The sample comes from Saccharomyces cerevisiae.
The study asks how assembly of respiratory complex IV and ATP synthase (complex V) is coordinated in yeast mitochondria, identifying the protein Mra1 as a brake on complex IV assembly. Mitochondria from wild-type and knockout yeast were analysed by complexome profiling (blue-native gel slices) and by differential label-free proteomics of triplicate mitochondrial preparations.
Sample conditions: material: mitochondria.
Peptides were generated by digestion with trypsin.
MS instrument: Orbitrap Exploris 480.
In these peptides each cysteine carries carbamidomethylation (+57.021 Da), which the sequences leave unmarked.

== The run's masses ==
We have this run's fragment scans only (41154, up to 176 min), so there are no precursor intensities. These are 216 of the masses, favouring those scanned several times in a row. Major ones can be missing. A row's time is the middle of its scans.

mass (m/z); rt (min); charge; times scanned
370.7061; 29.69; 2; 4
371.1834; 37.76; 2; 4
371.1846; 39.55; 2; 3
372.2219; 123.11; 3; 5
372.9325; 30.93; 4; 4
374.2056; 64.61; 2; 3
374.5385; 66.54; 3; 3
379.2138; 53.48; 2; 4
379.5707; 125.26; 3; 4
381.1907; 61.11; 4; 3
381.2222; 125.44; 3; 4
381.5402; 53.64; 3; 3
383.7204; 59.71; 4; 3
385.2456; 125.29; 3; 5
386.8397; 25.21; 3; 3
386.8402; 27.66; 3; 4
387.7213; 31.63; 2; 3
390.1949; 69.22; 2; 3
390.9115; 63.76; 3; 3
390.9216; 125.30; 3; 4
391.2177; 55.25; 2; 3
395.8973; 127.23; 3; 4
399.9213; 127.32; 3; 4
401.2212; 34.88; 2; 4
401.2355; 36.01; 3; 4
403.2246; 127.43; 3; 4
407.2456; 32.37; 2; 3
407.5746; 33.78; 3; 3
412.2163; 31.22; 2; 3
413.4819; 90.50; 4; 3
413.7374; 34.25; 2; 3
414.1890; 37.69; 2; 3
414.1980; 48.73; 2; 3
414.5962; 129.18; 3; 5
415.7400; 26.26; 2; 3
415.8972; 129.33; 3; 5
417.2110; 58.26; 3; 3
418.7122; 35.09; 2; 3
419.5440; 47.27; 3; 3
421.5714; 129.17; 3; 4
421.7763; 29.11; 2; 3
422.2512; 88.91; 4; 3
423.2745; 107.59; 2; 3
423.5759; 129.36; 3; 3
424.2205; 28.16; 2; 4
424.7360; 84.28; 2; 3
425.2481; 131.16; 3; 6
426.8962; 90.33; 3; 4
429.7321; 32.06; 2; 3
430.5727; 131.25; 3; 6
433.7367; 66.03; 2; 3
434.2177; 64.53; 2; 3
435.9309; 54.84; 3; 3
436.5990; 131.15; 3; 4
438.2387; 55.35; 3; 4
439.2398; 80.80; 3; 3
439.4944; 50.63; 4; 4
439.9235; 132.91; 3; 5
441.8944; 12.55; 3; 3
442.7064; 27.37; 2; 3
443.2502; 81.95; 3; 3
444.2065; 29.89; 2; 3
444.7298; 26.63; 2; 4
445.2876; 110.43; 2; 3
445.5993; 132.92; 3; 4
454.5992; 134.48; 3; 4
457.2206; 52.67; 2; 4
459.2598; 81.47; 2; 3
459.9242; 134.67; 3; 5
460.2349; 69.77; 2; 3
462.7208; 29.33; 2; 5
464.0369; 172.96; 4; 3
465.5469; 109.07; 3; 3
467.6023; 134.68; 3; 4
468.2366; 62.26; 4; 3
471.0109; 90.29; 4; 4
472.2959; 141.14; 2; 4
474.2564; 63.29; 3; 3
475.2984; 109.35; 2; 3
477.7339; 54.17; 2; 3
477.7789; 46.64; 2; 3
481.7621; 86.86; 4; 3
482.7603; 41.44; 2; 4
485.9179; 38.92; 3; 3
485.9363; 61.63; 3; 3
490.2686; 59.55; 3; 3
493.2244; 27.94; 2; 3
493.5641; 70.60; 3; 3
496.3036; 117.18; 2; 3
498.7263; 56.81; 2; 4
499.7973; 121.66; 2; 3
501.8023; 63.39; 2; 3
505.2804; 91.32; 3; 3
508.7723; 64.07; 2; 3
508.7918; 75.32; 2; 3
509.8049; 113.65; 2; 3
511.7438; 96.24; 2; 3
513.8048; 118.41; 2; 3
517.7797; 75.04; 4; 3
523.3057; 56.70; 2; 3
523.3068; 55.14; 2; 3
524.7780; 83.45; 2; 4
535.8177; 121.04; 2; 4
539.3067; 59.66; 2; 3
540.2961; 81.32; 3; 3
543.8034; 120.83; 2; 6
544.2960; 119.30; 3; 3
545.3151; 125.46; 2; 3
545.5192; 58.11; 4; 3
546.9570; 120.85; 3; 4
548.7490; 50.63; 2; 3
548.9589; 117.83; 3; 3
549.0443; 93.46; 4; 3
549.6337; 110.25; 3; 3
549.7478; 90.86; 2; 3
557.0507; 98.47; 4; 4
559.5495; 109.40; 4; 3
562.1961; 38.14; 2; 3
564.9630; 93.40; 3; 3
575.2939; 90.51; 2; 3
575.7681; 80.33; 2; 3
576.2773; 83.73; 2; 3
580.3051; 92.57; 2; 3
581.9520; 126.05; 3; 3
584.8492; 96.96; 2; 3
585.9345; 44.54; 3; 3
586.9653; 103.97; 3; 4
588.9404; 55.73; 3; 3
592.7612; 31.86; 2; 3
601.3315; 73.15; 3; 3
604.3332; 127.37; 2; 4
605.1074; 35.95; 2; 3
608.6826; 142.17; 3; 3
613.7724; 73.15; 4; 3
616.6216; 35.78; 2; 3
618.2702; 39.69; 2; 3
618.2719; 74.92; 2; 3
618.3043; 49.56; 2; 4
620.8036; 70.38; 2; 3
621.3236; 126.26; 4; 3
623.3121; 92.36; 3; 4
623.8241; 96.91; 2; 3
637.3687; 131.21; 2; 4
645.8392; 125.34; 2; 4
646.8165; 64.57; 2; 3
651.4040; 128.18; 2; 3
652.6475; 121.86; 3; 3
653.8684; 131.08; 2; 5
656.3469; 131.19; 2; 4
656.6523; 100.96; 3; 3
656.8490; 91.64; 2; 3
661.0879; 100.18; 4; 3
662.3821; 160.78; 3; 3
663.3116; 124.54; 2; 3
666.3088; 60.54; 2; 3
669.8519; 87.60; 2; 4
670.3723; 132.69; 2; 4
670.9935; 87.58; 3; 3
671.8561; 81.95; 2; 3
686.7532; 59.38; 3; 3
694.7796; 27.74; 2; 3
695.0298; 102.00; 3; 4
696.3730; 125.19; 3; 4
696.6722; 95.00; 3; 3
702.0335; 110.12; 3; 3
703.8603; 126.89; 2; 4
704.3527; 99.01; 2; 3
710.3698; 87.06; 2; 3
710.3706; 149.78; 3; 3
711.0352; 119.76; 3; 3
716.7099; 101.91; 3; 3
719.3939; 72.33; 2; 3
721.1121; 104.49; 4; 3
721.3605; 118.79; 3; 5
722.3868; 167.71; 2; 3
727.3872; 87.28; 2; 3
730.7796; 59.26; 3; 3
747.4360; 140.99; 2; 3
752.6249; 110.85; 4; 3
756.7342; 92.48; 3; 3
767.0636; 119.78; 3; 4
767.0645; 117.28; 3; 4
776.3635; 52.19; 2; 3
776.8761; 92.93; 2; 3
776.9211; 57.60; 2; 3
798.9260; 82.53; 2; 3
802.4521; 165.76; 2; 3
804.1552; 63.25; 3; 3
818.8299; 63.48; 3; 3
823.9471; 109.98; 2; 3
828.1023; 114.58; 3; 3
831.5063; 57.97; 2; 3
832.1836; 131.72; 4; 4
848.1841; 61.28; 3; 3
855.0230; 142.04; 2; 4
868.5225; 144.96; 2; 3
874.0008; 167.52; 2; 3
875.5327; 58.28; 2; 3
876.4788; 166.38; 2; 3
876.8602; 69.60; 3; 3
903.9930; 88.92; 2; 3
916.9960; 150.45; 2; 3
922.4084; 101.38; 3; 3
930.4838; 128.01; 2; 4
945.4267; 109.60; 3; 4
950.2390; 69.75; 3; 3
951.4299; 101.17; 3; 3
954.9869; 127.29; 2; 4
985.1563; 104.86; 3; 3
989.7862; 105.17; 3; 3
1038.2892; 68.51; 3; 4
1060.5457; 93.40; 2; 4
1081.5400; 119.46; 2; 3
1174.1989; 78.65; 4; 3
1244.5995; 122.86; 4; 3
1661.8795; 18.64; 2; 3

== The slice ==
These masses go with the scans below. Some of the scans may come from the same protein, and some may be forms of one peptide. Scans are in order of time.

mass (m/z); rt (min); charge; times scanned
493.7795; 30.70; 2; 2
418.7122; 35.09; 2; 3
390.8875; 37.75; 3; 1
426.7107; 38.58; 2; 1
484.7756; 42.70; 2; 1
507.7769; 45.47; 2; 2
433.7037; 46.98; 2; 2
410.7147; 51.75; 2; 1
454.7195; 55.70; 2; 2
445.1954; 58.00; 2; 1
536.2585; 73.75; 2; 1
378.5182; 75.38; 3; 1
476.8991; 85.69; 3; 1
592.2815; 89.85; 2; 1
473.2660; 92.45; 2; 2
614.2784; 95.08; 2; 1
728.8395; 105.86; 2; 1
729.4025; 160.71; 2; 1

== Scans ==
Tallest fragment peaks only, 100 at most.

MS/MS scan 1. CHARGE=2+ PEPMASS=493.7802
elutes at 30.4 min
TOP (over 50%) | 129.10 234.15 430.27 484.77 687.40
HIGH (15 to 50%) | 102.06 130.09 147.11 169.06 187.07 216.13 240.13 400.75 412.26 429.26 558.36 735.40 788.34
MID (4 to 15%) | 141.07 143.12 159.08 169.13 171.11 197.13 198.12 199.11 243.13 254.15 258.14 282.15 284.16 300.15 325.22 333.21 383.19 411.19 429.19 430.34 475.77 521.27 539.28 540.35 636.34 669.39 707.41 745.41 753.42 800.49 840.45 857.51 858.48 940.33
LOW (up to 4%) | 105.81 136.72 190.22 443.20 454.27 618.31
Peptide call: EGLEKPVSK
ID confidence: 99%
Peak annotations: [(102.06, "a1"), (129.10, "y1-H2O"), (130.09, "y1-NH3"), (143.12, "GL-CO internal"), (147.11, "y1"), (159.08, "a2"), (169.06, "b2-H2O"), (169.13, "PV-CO internal"), (171.11, "GL internal"), (187.07, "b2"), (197.13, "PV internal"), (216.13, "y2-H2O"), (234.15, "y2"), (240.13, "EK-H2O internal"), (243.13, "LE internal"), (258.14, "EK internal"), (282.15, "b3-H2O"), (284.16, "PVS internal"), (300.15, "b3"), (325.22, "KPV internal"), (333.21, "y3"), (400.75, "y7 2+"), (411.19, "b4-H2O"), (412.26, "y4-H2O"), (429.19, "b4"), (429.26, "y8 2+"), (430.27, "y4"), (454.27, "EKPV internal"), (484.77, "parent-H2O 2+"), (539.28, "b5-H2O"), (540.35, "y5-H2O"), (558.36, "y5"), (669.39, "y6-H2O"), (687.40, "y6"), (735.40, "b7-H2O"), (753.42, "b7"), (800.49, "y7"), (840.45, "b8"), (857.51, "y8")]

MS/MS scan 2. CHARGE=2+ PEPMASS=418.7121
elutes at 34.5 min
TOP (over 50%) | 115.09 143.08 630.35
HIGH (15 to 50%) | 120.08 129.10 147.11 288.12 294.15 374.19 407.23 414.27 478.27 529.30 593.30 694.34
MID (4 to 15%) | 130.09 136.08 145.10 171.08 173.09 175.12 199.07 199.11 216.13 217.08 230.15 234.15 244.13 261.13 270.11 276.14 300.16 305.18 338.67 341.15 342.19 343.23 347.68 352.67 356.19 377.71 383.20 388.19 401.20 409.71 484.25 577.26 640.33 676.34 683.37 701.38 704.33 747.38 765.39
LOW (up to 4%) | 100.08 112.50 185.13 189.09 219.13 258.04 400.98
Peptide call: AATDALM(ox)K
ID confidence: 99%
Peak annotations: [(115.09, "a2"), (129.10, "y1-H2O"), (130.09, "y1-NH3"), (143.08, "b2"), (145.10, "AT-CO internal"), (147.11, "y1"), (173.09, "AT internal"), (185.13, "AL internal"), (189.09, "TD-CO internal"), (199.07, "TD-H2O internal"), (216.13, "a3"), (217.08, "TD internal"), (230.15, "y2-CH4SO"), (244.13, "b3"), (261.13, "LM(ox) internal"), (270.11, "ATD-H2O internal"), (276.14, "y2-H2O"), (288.12, "ATD internal"), (294.15, "y2"), (300.16, "DAL internal"), (338.67, "y6-H2O 2+"), (341.15, "b4-H2O"), (343.23, "y3-CH4SO"), (347.68, "y6 2+"), (374.19, "y7-H2O 2+"), (383.20, "y7 2+"), (401.20, "TDAL internal"), (407.23, "y3"), (409.71, "parent-H2O 2+"), (414.27, "y4-CH4SO"), (478.27, "y4"), (529.30, "y5-CH4SO"), (593.30, "y5"), (630.35, "y6-CH4SO"), (694.34, "y6"), (701.38, "y7-CH4SO"), (747.38, "y7-H2O"), (765.39, "y7")]

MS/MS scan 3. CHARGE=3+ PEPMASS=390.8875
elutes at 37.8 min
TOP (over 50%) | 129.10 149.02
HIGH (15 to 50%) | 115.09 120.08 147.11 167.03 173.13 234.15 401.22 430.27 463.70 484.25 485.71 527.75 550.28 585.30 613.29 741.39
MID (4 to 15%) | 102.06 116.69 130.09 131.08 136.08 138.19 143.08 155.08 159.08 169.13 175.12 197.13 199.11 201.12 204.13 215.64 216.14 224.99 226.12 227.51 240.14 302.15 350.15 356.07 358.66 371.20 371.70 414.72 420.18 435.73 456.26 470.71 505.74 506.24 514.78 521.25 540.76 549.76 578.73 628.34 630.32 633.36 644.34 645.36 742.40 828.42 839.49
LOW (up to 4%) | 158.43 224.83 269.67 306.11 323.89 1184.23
Peptide call: REGLEK(fo)PVSK
ID confidence: 40%
Close rivals: (fo)-REGLEKPVSK (35%)
Peak annotations, assuming the first: [(102.06, "E immonium"), (129.10, "y1-H2O"), (130.09, "y1-NH3"), (147.11, "y1"), (215.64, "y4 2+"), (216.14, "y2-H2O"), (234.15, "y2"), (371.20, "b6 2+"), (430.27, "y4"), (456.26, "b4"), (585.30, "b5"), (741.39, "b6")]

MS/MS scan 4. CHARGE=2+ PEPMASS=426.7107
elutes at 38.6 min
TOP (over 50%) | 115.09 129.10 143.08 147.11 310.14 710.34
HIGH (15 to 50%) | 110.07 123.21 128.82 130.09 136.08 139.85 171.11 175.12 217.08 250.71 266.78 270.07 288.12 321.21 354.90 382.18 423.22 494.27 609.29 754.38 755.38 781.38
Compared with scan 2, this peptide measures about 16.00 Da heavier. Shared peaks include scan 2's b2 and y1. Moved by the same mass: that scan's y2 to 310.14, y3 to 423.22, y4 to 494.27, y5 to 609.29, y6 to 710.34.
Peptide call: AATDALM(diox)K
ID confidence: 90%
Peak annotations: [(115.09, "a2"), (129.10, "y1-H2O"), (130.09, "y1-NH3"), (143.08, "b2"), (147.11, "y1"), (217.08, "TD internal"), (288.12, "ATD internal"), (310.14, "y2"), (382.18, "y7-H2O 2+"), (423.22, "y3"), (494.27, "y4"), (609.29, "y5"), (710.34, "y6"), (781.38, "y7")]

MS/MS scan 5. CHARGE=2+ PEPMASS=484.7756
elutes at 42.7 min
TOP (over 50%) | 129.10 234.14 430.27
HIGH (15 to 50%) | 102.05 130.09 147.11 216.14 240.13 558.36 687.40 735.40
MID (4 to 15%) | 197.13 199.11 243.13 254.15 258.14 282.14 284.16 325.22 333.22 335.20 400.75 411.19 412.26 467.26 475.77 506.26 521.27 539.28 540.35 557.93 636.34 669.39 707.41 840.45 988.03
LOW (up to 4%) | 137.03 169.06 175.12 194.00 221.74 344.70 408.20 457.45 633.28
Against scan 1, the neutral mass is about 18.01 Da lighter. Shared peaks include that scan's y1, y2, y3, y4, y5, y6 and y7 2+. Shifted by that mass: that scan's b2 to 169.06, b3 to 282.14, b4 to 411.19, b7 to 735.40.
Peptide call: (pyro)-EGLEKPVSK
ID confidence: 75%
Peak annotations: [(102.05, "E immonium"), (129.10, "y1-H2O"), (130.09, "y1-NH3"), (147.11, "y1"), (169.06, "b2"), (197.13, "PV internal"), (216.14, "y2-H2O"), (234.14, "y2"), (240.13, "EK-H2O internal"), (243.13, "LE internal"), (254.15, "a3"), (258.14, "EK internal"), (282.14, "b3"), (284.16, "PVS internal"), (325.22, "KPV internal"), (333.22, "y3"), (335.20, "y6-H2O 2+"), (400.75, "y7 2+"), (411.19, "b4"), (412.26, "y4-H2O"), (430.27, "y4"), (475.77, "parent-H2O 2+"), (521.27, "b5-H2O"), (539.28, "b5"), (540.35, "y5-H2O"), (558.36, "y5"), (636.34, "b6"), (669.39, "y6-H2O"), (687.40, "y6"), (707.41, "a7"), (735.40, "b7")]

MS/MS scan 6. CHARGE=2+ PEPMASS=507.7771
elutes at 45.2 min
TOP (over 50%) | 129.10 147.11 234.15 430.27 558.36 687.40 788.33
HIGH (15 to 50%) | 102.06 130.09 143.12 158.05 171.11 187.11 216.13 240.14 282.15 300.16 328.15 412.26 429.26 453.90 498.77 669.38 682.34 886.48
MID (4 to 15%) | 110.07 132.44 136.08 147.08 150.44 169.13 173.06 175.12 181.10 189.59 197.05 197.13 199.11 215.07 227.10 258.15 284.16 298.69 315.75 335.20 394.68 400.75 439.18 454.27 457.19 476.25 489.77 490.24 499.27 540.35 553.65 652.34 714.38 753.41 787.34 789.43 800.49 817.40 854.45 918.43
Against scan 1, the neutral mass is about 27.99 Da heavier. The peaks in common include that scan's y1, y2, y4, y5, y6, y7, y7 2+ and y8 2+. Moved by the same mass: scan 1's b2 to 215.07, b3 to 328.15, b4 to 457.19.
Peptide call: (fo)-EGLEKPVSK
ID confidence: 90%
Peak annotations: [(102.06, "E immonium"), (129.10, "y1-H2O"), (130.09, "y1-NH3"), (143.12, "GL-CO internal"), (147.11, "y1"), (158.05, "b1"), (169.13, "PV-CO internal"), (171.11, "GL internal"), (187.11, "VS internal"), (197.05, "b2-H2O"), (197.13, "PV internal"), (215.07, "b2"), (216.13, "y2-H2O"), (234.15, "y2"), (240.14, "EK-H2O internal"), (258.15, "EK internal"), (284.16, "PVS internal"), (300.16, "a3"), (328.15, "b3"), (335.20, "y6-H2O 2+"), (400.75, "y7 2+"), (412.26, "y4-H2O"), (429.26, "y8 2+"), (430.27, "y4"), (439.18, "b4-H2O"), (454.27, "EKPV internal"), (457.19, "b4"), (498.77, "parent-H2O 2+"), (499.27, "parent-NH3 2+"), (540.35, "y5-H2O"), (558.36, "y5"), (682.34, "b6"), (687.40, "y6"), (800.49, "y7")]

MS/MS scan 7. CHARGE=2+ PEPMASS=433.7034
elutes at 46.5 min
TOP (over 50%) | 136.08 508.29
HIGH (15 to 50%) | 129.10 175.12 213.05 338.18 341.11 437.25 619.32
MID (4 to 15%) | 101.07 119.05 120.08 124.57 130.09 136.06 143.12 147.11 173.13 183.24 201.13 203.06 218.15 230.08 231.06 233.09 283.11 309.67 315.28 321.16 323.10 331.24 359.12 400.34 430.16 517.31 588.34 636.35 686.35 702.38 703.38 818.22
Peptide call: (fo)-DSQAVYR
ID confidence: 90%
Peak annotations: [(101.07, "Q immonium"), (136.08, "Y immonium"), (175.12, "y1"), (203.06, "a2"), (213.05, "b2-H2O"), (231.06, "b2"), (321.16, "y2-NH3"), (338.18, "y2"), (341.11, "b3-H2O"), (359.12, "b3"), (430.16, "b4"), (437.25, "y3"), (508.29, "y4"), (619.32, "y5-NH3"), (636.35, "y5")]

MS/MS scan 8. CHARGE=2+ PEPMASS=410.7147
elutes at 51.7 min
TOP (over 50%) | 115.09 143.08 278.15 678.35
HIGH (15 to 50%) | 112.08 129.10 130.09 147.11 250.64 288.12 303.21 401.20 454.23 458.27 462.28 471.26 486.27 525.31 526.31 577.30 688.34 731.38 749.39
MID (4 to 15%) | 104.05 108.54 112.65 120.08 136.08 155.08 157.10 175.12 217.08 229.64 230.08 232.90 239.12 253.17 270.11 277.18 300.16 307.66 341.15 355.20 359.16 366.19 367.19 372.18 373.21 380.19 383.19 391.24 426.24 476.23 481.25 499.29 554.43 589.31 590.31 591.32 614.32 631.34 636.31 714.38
Against scan 2, the neutral mass is about 15.99 Da lighter. Recurring here: that scan's b2 and y1. Moved by the same mass: that scan's y2 to 278.15, y3 to 391.24, y4 to 462.28, y5 to 577.30, y6 to 678.35.
Peptide call: AATDALMK
ID confidence: 99%
Peak annotations: [(104.05, "M immonium"), (115.09, "a2"), (129.10, "y1-H2O"), (130.09, "y1-NH3"), (143.08, "b2"), (147.11, "y1"), (217.08, "TD internal"), (278.15, "y2"), (288.12, "ATD internal"), (300.16, "DAL internal"), (341.15, "b4-H2O"), (359.16, "b4"), (366.19, "y7-H2O 2+"), (391.24, "y3"), (401.20, "TDAL internal"), (462.28, "y4"), (577.30, "y5"), (678.35, "y6"), (731.38, "y7-H2O"), (749.39, "y7")]

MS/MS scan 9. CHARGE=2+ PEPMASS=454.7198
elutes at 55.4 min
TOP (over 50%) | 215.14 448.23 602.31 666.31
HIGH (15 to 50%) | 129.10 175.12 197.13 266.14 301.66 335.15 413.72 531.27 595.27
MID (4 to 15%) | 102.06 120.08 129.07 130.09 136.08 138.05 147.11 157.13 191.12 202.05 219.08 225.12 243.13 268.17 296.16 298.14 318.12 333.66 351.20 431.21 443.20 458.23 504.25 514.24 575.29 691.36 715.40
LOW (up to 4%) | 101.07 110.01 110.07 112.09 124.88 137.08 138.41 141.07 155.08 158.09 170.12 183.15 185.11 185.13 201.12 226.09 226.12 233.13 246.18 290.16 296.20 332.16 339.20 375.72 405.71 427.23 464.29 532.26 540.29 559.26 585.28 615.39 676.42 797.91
Peptide call: ELAM(ox)LCR
ID confidence: 99%
Peak annotations: [(102.06, "a1"), (112.09, "R-NH3 immonium"), (157.13, "LA-CO internal"), (158.09, "y1-NH3"), (175.12, "y1"), (185.13, "LA internal"), (215.14, "a2"), (219.08, "AM(ox) internal"), (225.12, "b2-H2O"), (243.13, "b2"), (266.14, "y4-CH4SO 2+"), (296.16, "b3-H2O"), (298.14, "y4 2+"), (301.66, "y5-CH4SO 2+"), (318.12, "y2-NH3"), (332.16, "LAM(ox) internal"), (333.66, "y5 2+"), (335.15, "y2"), (431.21, "y3-NH3"), (443.20, "b4-H2O"), (448.23, "y3"), (531.27, "y4-CH4SO"), (595.27, "y4"), (602.31, "y5-CH4SO"), (666.31, "y5"), (715.40, "y6-CH4SO")]

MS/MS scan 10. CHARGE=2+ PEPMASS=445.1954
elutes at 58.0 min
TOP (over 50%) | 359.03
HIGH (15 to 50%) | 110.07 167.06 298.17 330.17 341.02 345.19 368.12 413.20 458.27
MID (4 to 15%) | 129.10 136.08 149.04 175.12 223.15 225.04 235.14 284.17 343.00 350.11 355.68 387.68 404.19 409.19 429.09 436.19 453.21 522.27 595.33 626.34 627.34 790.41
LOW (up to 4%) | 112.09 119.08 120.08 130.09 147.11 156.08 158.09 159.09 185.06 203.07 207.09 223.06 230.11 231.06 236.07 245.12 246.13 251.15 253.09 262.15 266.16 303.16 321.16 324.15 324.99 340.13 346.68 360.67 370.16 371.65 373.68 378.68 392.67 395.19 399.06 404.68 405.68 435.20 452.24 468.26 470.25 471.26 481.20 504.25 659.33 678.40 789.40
Peptide call: DDHIM(ox)SR
ID confidence: 99%
Peak annotations: [(110.07, "H immonium"), (112.09, "R-NH3 immonium"), (158.09, "y1-NH3"), (175.12, "y1"), (203.07, "a2"), (231.06, "b2"), (245.12, "y2-NH3"), (262.15, "y2"), (298.17, "y5-CH4SO 2+"), (321.16, "y5-H2O 2+"), (330.17, "y5 2+"), (340.13, "a3"), (345.19, "y3-CH4SO"), (350.11, "b3-H2O"), (355.68, "y6-CH4SO 2+"), (368.12, "b3"), (378.68, "y6-H2O 2+"), (387.68, "y6 2+"), (409.19, "y3"), (413.20, "parent-CH4SO 2+"), (436.19, "parent-H2O 2+"), (453.21, "a4"), (458.27, "y4-CH4SO"), (481.20, "b4"), (522.27, "y4"), (595.33, "y5-CH4SO"), (659.33, "y5")]

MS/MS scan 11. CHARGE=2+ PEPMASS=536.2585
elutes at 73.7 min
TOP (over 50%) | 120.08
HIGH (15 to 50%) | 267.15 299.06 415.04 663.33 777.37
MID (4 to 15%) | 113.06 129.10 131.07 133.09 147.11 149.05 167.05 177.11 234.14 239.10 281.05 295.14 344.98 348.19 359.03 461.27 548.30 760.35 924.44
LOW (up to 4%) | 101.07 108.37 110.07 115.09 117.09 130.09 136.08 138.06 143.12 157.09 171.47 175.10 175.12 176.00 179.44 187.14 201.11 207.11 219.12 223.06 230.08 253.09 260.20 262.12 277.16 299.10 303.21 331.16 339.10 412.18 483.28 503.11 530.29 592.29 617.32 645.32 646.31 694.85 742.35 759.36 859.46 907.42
Peptide call: FFNN(deam)SLNSK
ID confidence: 99%
Peak annotations: [(120.08, "F immonium"), (129.10, "y1-H2O"), (130.09, "y1-NH3"), (147.11, "y1"), (230.08, "NN(deam) internal"), (234.14, "y2"), (262.12, "FN internal"), (267.15, "a2"), (295.14, "b2"), (331.16, "y3-NH3"), (348.19, "y3"), (461.27, "y4"), (530.29, "y5-H2O"), (548.30, "y5"), (645.32, "y6-H2O"), (646.31, "y6-NH3"), (663.33, "y6"), (759.36, "y7-H2O"), (760.35, "y7-NH3"), (777.37, "y7"), (907.42, "y8-NH3"), (924.44, "y8")]

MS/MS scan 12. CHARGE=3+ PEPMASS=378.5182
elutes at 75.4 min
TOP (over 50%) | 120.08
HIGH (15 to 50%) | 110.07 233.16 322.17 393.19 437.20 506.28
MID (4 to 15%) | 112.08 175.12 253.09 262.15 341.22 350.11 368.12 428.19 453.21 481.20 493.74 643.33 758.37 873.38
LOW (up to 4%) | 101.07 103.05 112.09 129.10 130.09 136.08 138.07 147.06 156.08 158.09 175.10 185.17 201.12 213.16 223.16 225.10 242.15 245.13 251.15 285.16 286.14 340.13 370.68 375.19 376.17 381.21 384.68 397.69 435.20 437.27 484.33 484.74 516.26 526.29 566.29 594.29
Peptide call: FIDDHIMSR
ID confidence: 99%
Peak annotations: [(110.07, "H immonium"), (112.09, "R-NH3 immonium"), (120.08, "F immonium"), (158.09, "y1-NH3"), (175.12, "y1"), (223.16, "HI-CO internal"), (225.10, "DH-CO internal"), (233.16, "a2"), (245.13, "y2-NH3"), (251.15, "HI internal"), (253.09, "DH internal"), (262.15, "y2"), (322.17, "y5 2+"), (368.12, "DDH internal"), (370.68, "y6-H2O 2+"), (393.19, "y3"), (428.19, "y7-H2O 2+"), (437.20, "y7 2+"), (481.20, "IDDH internal"), (484.74, "y8-H2O 2+"), (493.74, "y8 2+"), (506.28, "y4"), (643.33, "y5"), (758.37, "y6"), (873.38, "y7")]

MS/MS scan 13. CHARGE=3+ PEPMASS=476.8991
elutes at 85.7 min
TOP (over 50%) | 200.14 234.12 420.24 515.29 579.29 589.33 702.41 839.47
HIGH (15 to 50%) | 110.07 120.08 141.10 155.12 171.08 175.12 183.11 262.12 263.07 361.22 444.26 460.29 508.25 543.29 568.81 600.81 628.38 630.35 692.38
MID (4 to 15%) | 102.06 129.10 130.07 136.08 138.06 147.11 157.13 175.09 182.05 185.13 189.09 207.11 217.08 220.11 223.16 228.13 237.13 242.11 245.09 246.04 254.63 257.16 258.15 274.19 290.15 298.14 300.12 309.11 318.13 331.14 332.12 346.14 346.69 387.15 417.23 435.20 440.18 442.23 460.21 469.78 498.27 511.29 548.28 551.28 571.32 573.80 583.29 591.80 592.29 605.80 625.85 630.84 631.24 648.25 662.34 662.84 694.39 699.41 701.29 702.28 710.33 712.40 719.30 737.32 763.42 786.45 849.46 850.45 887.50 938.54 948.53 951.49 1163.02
Peptide call: NFSETSALAM(ox)SVR
ID confidence: 99%
Peak annotations: [(102.06, "E immonium"), (120.08, "F immonium"), (175.12, "y1"), (234.12, "a2"), (245.09, "b2-NH3"), (254.63, "y4 2+"), (257.16, "y2-NH3"), (258.15, "y5-CH4SO 2+"), (262.12, "b2"), (274.19, "y2"), (290.15, "y5 2+"), (300.12, "SET-H2O internal"), (318.13, "SET internal"), (331.14, "b3-H2O"), (332.12, "b3-NH3"), (346.69, "y6 2+"), (361.22, "y3"), (444.26, "y4-CH4SO"), (508.25, "y4"), (515.29, "y5-CH4SO"), (579.29, "y5"), (628.38, "y6-CH4SO"), (648.25, "b6-H2O"), (692.38, "y6"), (699.41, "y7-CH4SO"), (719.30, "b7-H2O"), (737.32, "b7"), (763.42, "y7"), (786.45, "y8-CH4SO"), (850.45, "y8"), (887.50, "y9-CH4SO"), (951.49, "y9")]
Likely co-fragmented peptide: NIDM(ox)VHLESVVR/3 at m/z 476.58, with b2 228.13, y4 460.29, y5 589.33, y6 702.41, y7 839.47, y8 938.54

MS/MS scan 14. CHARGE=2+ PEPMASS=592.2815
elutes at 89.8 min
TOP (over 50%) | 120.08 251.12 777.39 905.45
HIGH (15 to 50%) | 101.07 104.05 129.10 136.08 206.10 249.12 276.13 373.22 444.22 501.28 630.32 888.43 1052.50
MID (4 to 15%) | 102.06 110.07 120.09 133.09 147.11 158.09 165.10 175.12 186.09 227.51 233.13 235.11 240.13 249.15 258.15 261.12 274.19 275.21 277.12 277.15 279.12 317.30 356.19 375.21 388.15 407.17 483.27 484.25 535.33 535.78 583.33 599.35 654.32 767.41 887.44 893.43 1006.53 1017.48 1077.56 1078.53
Peptide call: MFQFEQPTR
ID confidence: 99%
Peak annotations: [(101.07, "Q immonium"), (102.06, "E immonium"), (104.05, "M immonium"), (120.08, "F immonium"), (158.09, "y1-NH3"), (175.12, "y1"), (249.12, "FE-CO internal"), (251.12, "a2"), (276.13, "FQ internal"), (277.12, "FE internal"), (279.12, "b2"), (356.19, "y3-NH3"), (373.22, "y3"), (444.22, "y7-H2O 2+"), (483.27, "y4-H2O"), (484.25, "y4-NH3"), (501.28, "y4"), (630.32, "y5"), (777.39, "y6"), (887.44, "y7-H2O"), (888.43, "y7-NH3"), (905.45, "y7")]

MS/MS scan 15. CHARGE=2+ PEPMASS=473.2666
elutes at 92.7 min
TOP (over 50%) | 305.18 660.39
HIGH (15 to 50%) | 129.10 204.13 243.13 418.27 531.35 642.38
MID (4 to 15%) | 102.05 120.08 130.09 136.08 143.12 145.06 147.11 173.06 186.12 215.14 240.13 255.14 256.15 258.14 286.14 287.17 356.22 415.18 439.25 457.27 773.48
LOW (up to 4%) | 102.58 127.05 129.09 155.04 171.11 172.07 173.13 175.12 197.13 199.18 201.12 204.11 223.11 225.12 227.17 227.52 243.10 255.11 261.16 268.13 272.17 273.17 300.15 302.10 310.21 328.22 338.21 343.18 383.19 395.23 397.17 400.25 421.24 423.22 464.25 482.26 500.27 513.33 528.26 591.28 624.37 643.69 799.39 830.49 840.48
Peptide call: DGIELITGK
ID confidence: 99%
Peak annotations: [(102.05, "E immonium"), (129.10, "y1-H2O"), (130.09, "y1-NH3"), (143.12, "GI-CO internal"), (145.06, "a2"), (147.11, "y1"), (155.04, "b2-H2O"), (171.11, "GI internal"), (173.06, "b2"), (186.12, "y2-H2O"), (197.13, "IT-H2O internal"), (199.18, "LI-CO internal"), (201.12, "y4-NH3 2+"), (204.13, "y2"), (215.14, "IT internal"), (225.12, "IE-H2O internal"), (227.17, "LI internal"), (243.13, "IE internal"), (258.14, "a3"), (268.13, "b3-H2O"), (286.14, "b3"), (287.17, "y3-H2O"), (300.15, "GIE internal"), (305.18, "y3"), (310.21, "LIT-H2O internal"), (328.22, "LIT internal"), (338.21, "IEL-H2O internal"), (356.22, "IEL internal"), (397.17, "b4-H2O"), (400.25, "y4-H2O"), (415.18, "b4"), (418.27, "y4"), (457.27, "ELIT internal"), (513.33, "y5-H2O"), (531.35, "y5"), (642.38, "y6-H2O"), (660.39, "y6"), (773.48, "y7"), (830.49, "y8")]

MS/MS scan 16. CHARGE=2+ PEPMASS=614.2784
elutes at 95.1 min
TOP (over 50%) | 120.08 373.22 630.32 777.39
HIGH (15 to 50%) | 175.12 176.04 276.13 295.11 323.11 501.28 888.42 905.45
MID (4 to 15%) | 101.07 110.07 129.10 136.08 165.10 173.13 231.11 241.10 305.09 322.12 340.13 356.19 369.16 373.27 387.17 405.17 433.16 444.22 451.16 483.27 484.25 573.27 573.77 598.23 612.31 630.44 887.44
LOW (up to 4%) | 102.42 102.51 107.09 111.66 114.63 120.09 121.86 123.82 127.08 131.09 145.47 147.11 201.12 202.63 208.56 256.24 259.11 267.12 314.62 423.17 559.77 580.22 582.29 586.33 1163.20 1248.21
Relative to scan 14, this peptide measures about 43.99 Da heavier. The peaks in common include scan 14's y1, y3, y4, y5, y6 and y7. Shifted by that mass: scan 14's b2 to 323.11.
Peptide call: (fo)-M(ox)FQFEQPTR
ID confidence: 90%
Peak annotations: [(101.07, "Q immonium"), (120.08, "F immonium"), (175.12, "y1"), (176.04, "b1"), (259.11, "b2-CH4SO"), (276.13, "FQ internal"), (295.11, "a2"), (305.09, "b2-H2O"), (323.11, "b2"), (356.19, "y3-NH3"), (373.22, "y3"), (387.17, "b3-CH4SO"), (405.17, "QFE internal"), (423.17, "a3"), (433.16, "b3-H2O"), (444.22, "y7-H2O 2+"), (451.16, "b3"), (483.27, "y4-H2O"), (484.25, "y4-NH3"), (501.28, "y4"), (580.22, "b4-H2O"), (598.23, "b4"), (612.31, "y5-H2O"), (630.32, "y5"), (777.39, "y6"), (887.44, "y7-H2O"), (888.42, "y7-NH3"), (905.45, "y7")]

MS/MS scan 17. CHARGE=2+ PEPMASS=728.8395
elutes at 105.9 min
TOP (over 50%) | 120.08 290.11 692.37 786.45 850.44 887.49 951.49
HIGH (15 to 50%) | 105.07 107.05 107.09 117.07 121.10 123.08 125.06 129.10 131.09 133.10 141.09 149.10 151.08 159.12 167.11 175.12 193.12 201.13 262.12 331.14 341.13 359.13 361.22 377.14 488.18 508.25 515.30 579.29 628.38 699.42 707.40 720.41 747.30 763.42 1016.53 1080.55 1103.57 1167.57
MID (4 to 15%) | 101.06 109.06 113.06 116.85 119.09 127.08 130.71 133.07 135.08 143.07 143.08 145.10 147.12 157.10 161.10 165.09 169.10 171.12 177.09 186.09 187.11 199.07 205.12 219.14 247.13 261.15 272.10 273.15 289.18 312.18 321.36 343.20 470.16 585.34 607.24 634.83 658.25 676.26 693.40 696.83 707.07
Relative to scan 13, the neutral mass is about 27.99 Da heavier. Recurring here: scan 13's y1, y3, y4, y5, y6, y7, y8 and y9. Moved by the same mass: scan 13's b2 to 290.11.
Peptide call: (fo)-NFSETSALAM(ox)SVR
ID confidence: 90%
Peak annotations: [(120.08, "F immonium"), (175.12, "y1"), (262.12, "a2"), (272.10, "b2-H2O"), (290.11, "b2"), (343.20, "SALA internal"), (359.13, "b3-H2O"), (361.22, "y3"), (377.14, "b3"), (488.18, "b4-H2O"), (508.25, "y4"), (579.29, "y5"), (607.24, "b5"), (628.38, "y6-CH4SO"), (676.26, "b6-H2O"), (692.37, "y6"), (699.42, "y7-CH4SO"), (747.30, "b7-H2O"), (763.42, "y7"), (786.45, "y8-CH4SO"), (850.44, "y8"), (887.49, "y9-CH4SO"), (951.49, "y9"), (1016.53, "y10-CH4SO"), (1080.55, "y10"), (1103.57, "y11-CH4SO"), (1167.57, "y11")]

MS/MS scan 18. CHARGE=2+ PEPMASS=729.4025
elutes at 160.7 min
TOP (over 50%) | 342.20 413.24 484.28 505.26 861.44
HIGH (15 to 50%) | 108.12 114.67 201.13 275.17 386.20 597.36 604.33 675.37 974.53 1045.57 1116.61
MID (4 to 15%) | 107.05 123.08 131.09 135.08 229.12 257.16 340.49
Peptide call: (fo)-SIIAAIWAVTEQK
ID confidence: 90%
Peak annotations: [(201.13, "a2"), (229.12, "b2"), (257.16, "y2-H2O"), (275.17, "y2"), (342.20, "b3"), (386.20, "y3-H2O"), (413.24, "b4"), (484.28, "b5"), (505.26, "y4"), (597.36, "b6"), (604.33, "y5"), (675.37, "y6"), (861.44, "y7"), (974.53, "y8"), (1045.57, "y9"), (1116.61, "y10")]

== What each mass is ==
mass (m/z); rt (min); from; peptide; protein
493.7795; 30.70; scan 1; EGLEKPVSK; MRPL3
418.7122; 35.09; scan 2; AATDALM(ox)K; MRPL3
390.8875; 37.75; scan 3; REGLEK(fo)PVSK (only a guess); MRPL3, if the peptide is right
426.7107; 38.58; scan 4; AATDALM(diox)K; MRPL3
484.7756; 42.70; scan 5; (pyro)-EGLEKPVSK (uncertain); MRPL3, if the peptide is right
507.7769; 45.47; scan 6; (fo)-EGLEKPVSK; MRPL3
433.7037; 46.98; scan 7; (fo)-DSQAVYR; MRPL3
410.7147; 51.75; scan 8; AATDALMK; MRPL3
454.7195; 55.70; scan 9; ELAM(ox)LCR; MRPL3
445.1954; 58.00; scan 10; DDHIM(ox)SR; MRPL3
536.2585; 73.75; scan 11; FFNN(deam)SLNSK; MRPL3
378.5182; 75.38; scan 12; FIDDHIMSR; MRPL3
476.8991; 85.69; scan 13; NFSETSALAM(ox)SVR; MRPL3
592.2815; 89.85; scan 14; MFQFEQPTR; MRPL3
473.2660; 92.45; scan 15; DGIELITGK; MRPL3
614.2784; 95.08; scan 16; (fo)-M(ox)FQFEQPTR; MRPL3
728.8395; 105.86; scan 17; (fo)-NFSETSALAM(ox)SVR; MRPL3
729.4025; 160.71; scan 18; (fo)-SIIAAIWAVTEQK; MRPL3

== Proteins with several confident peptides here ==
- Scans 1, 2, 4, 6, 7, 8, 9, 10, 11, 12, 13, 14, 15, 16, 17 and 18: 11 peptides of Large ribosomal subunit protein mL44 (MRPL3, P36516). These scans cover residues 231-290, 297-312, 314-322 and 362-369 of its 390 residues. Scans 3 and 5 may belong here too.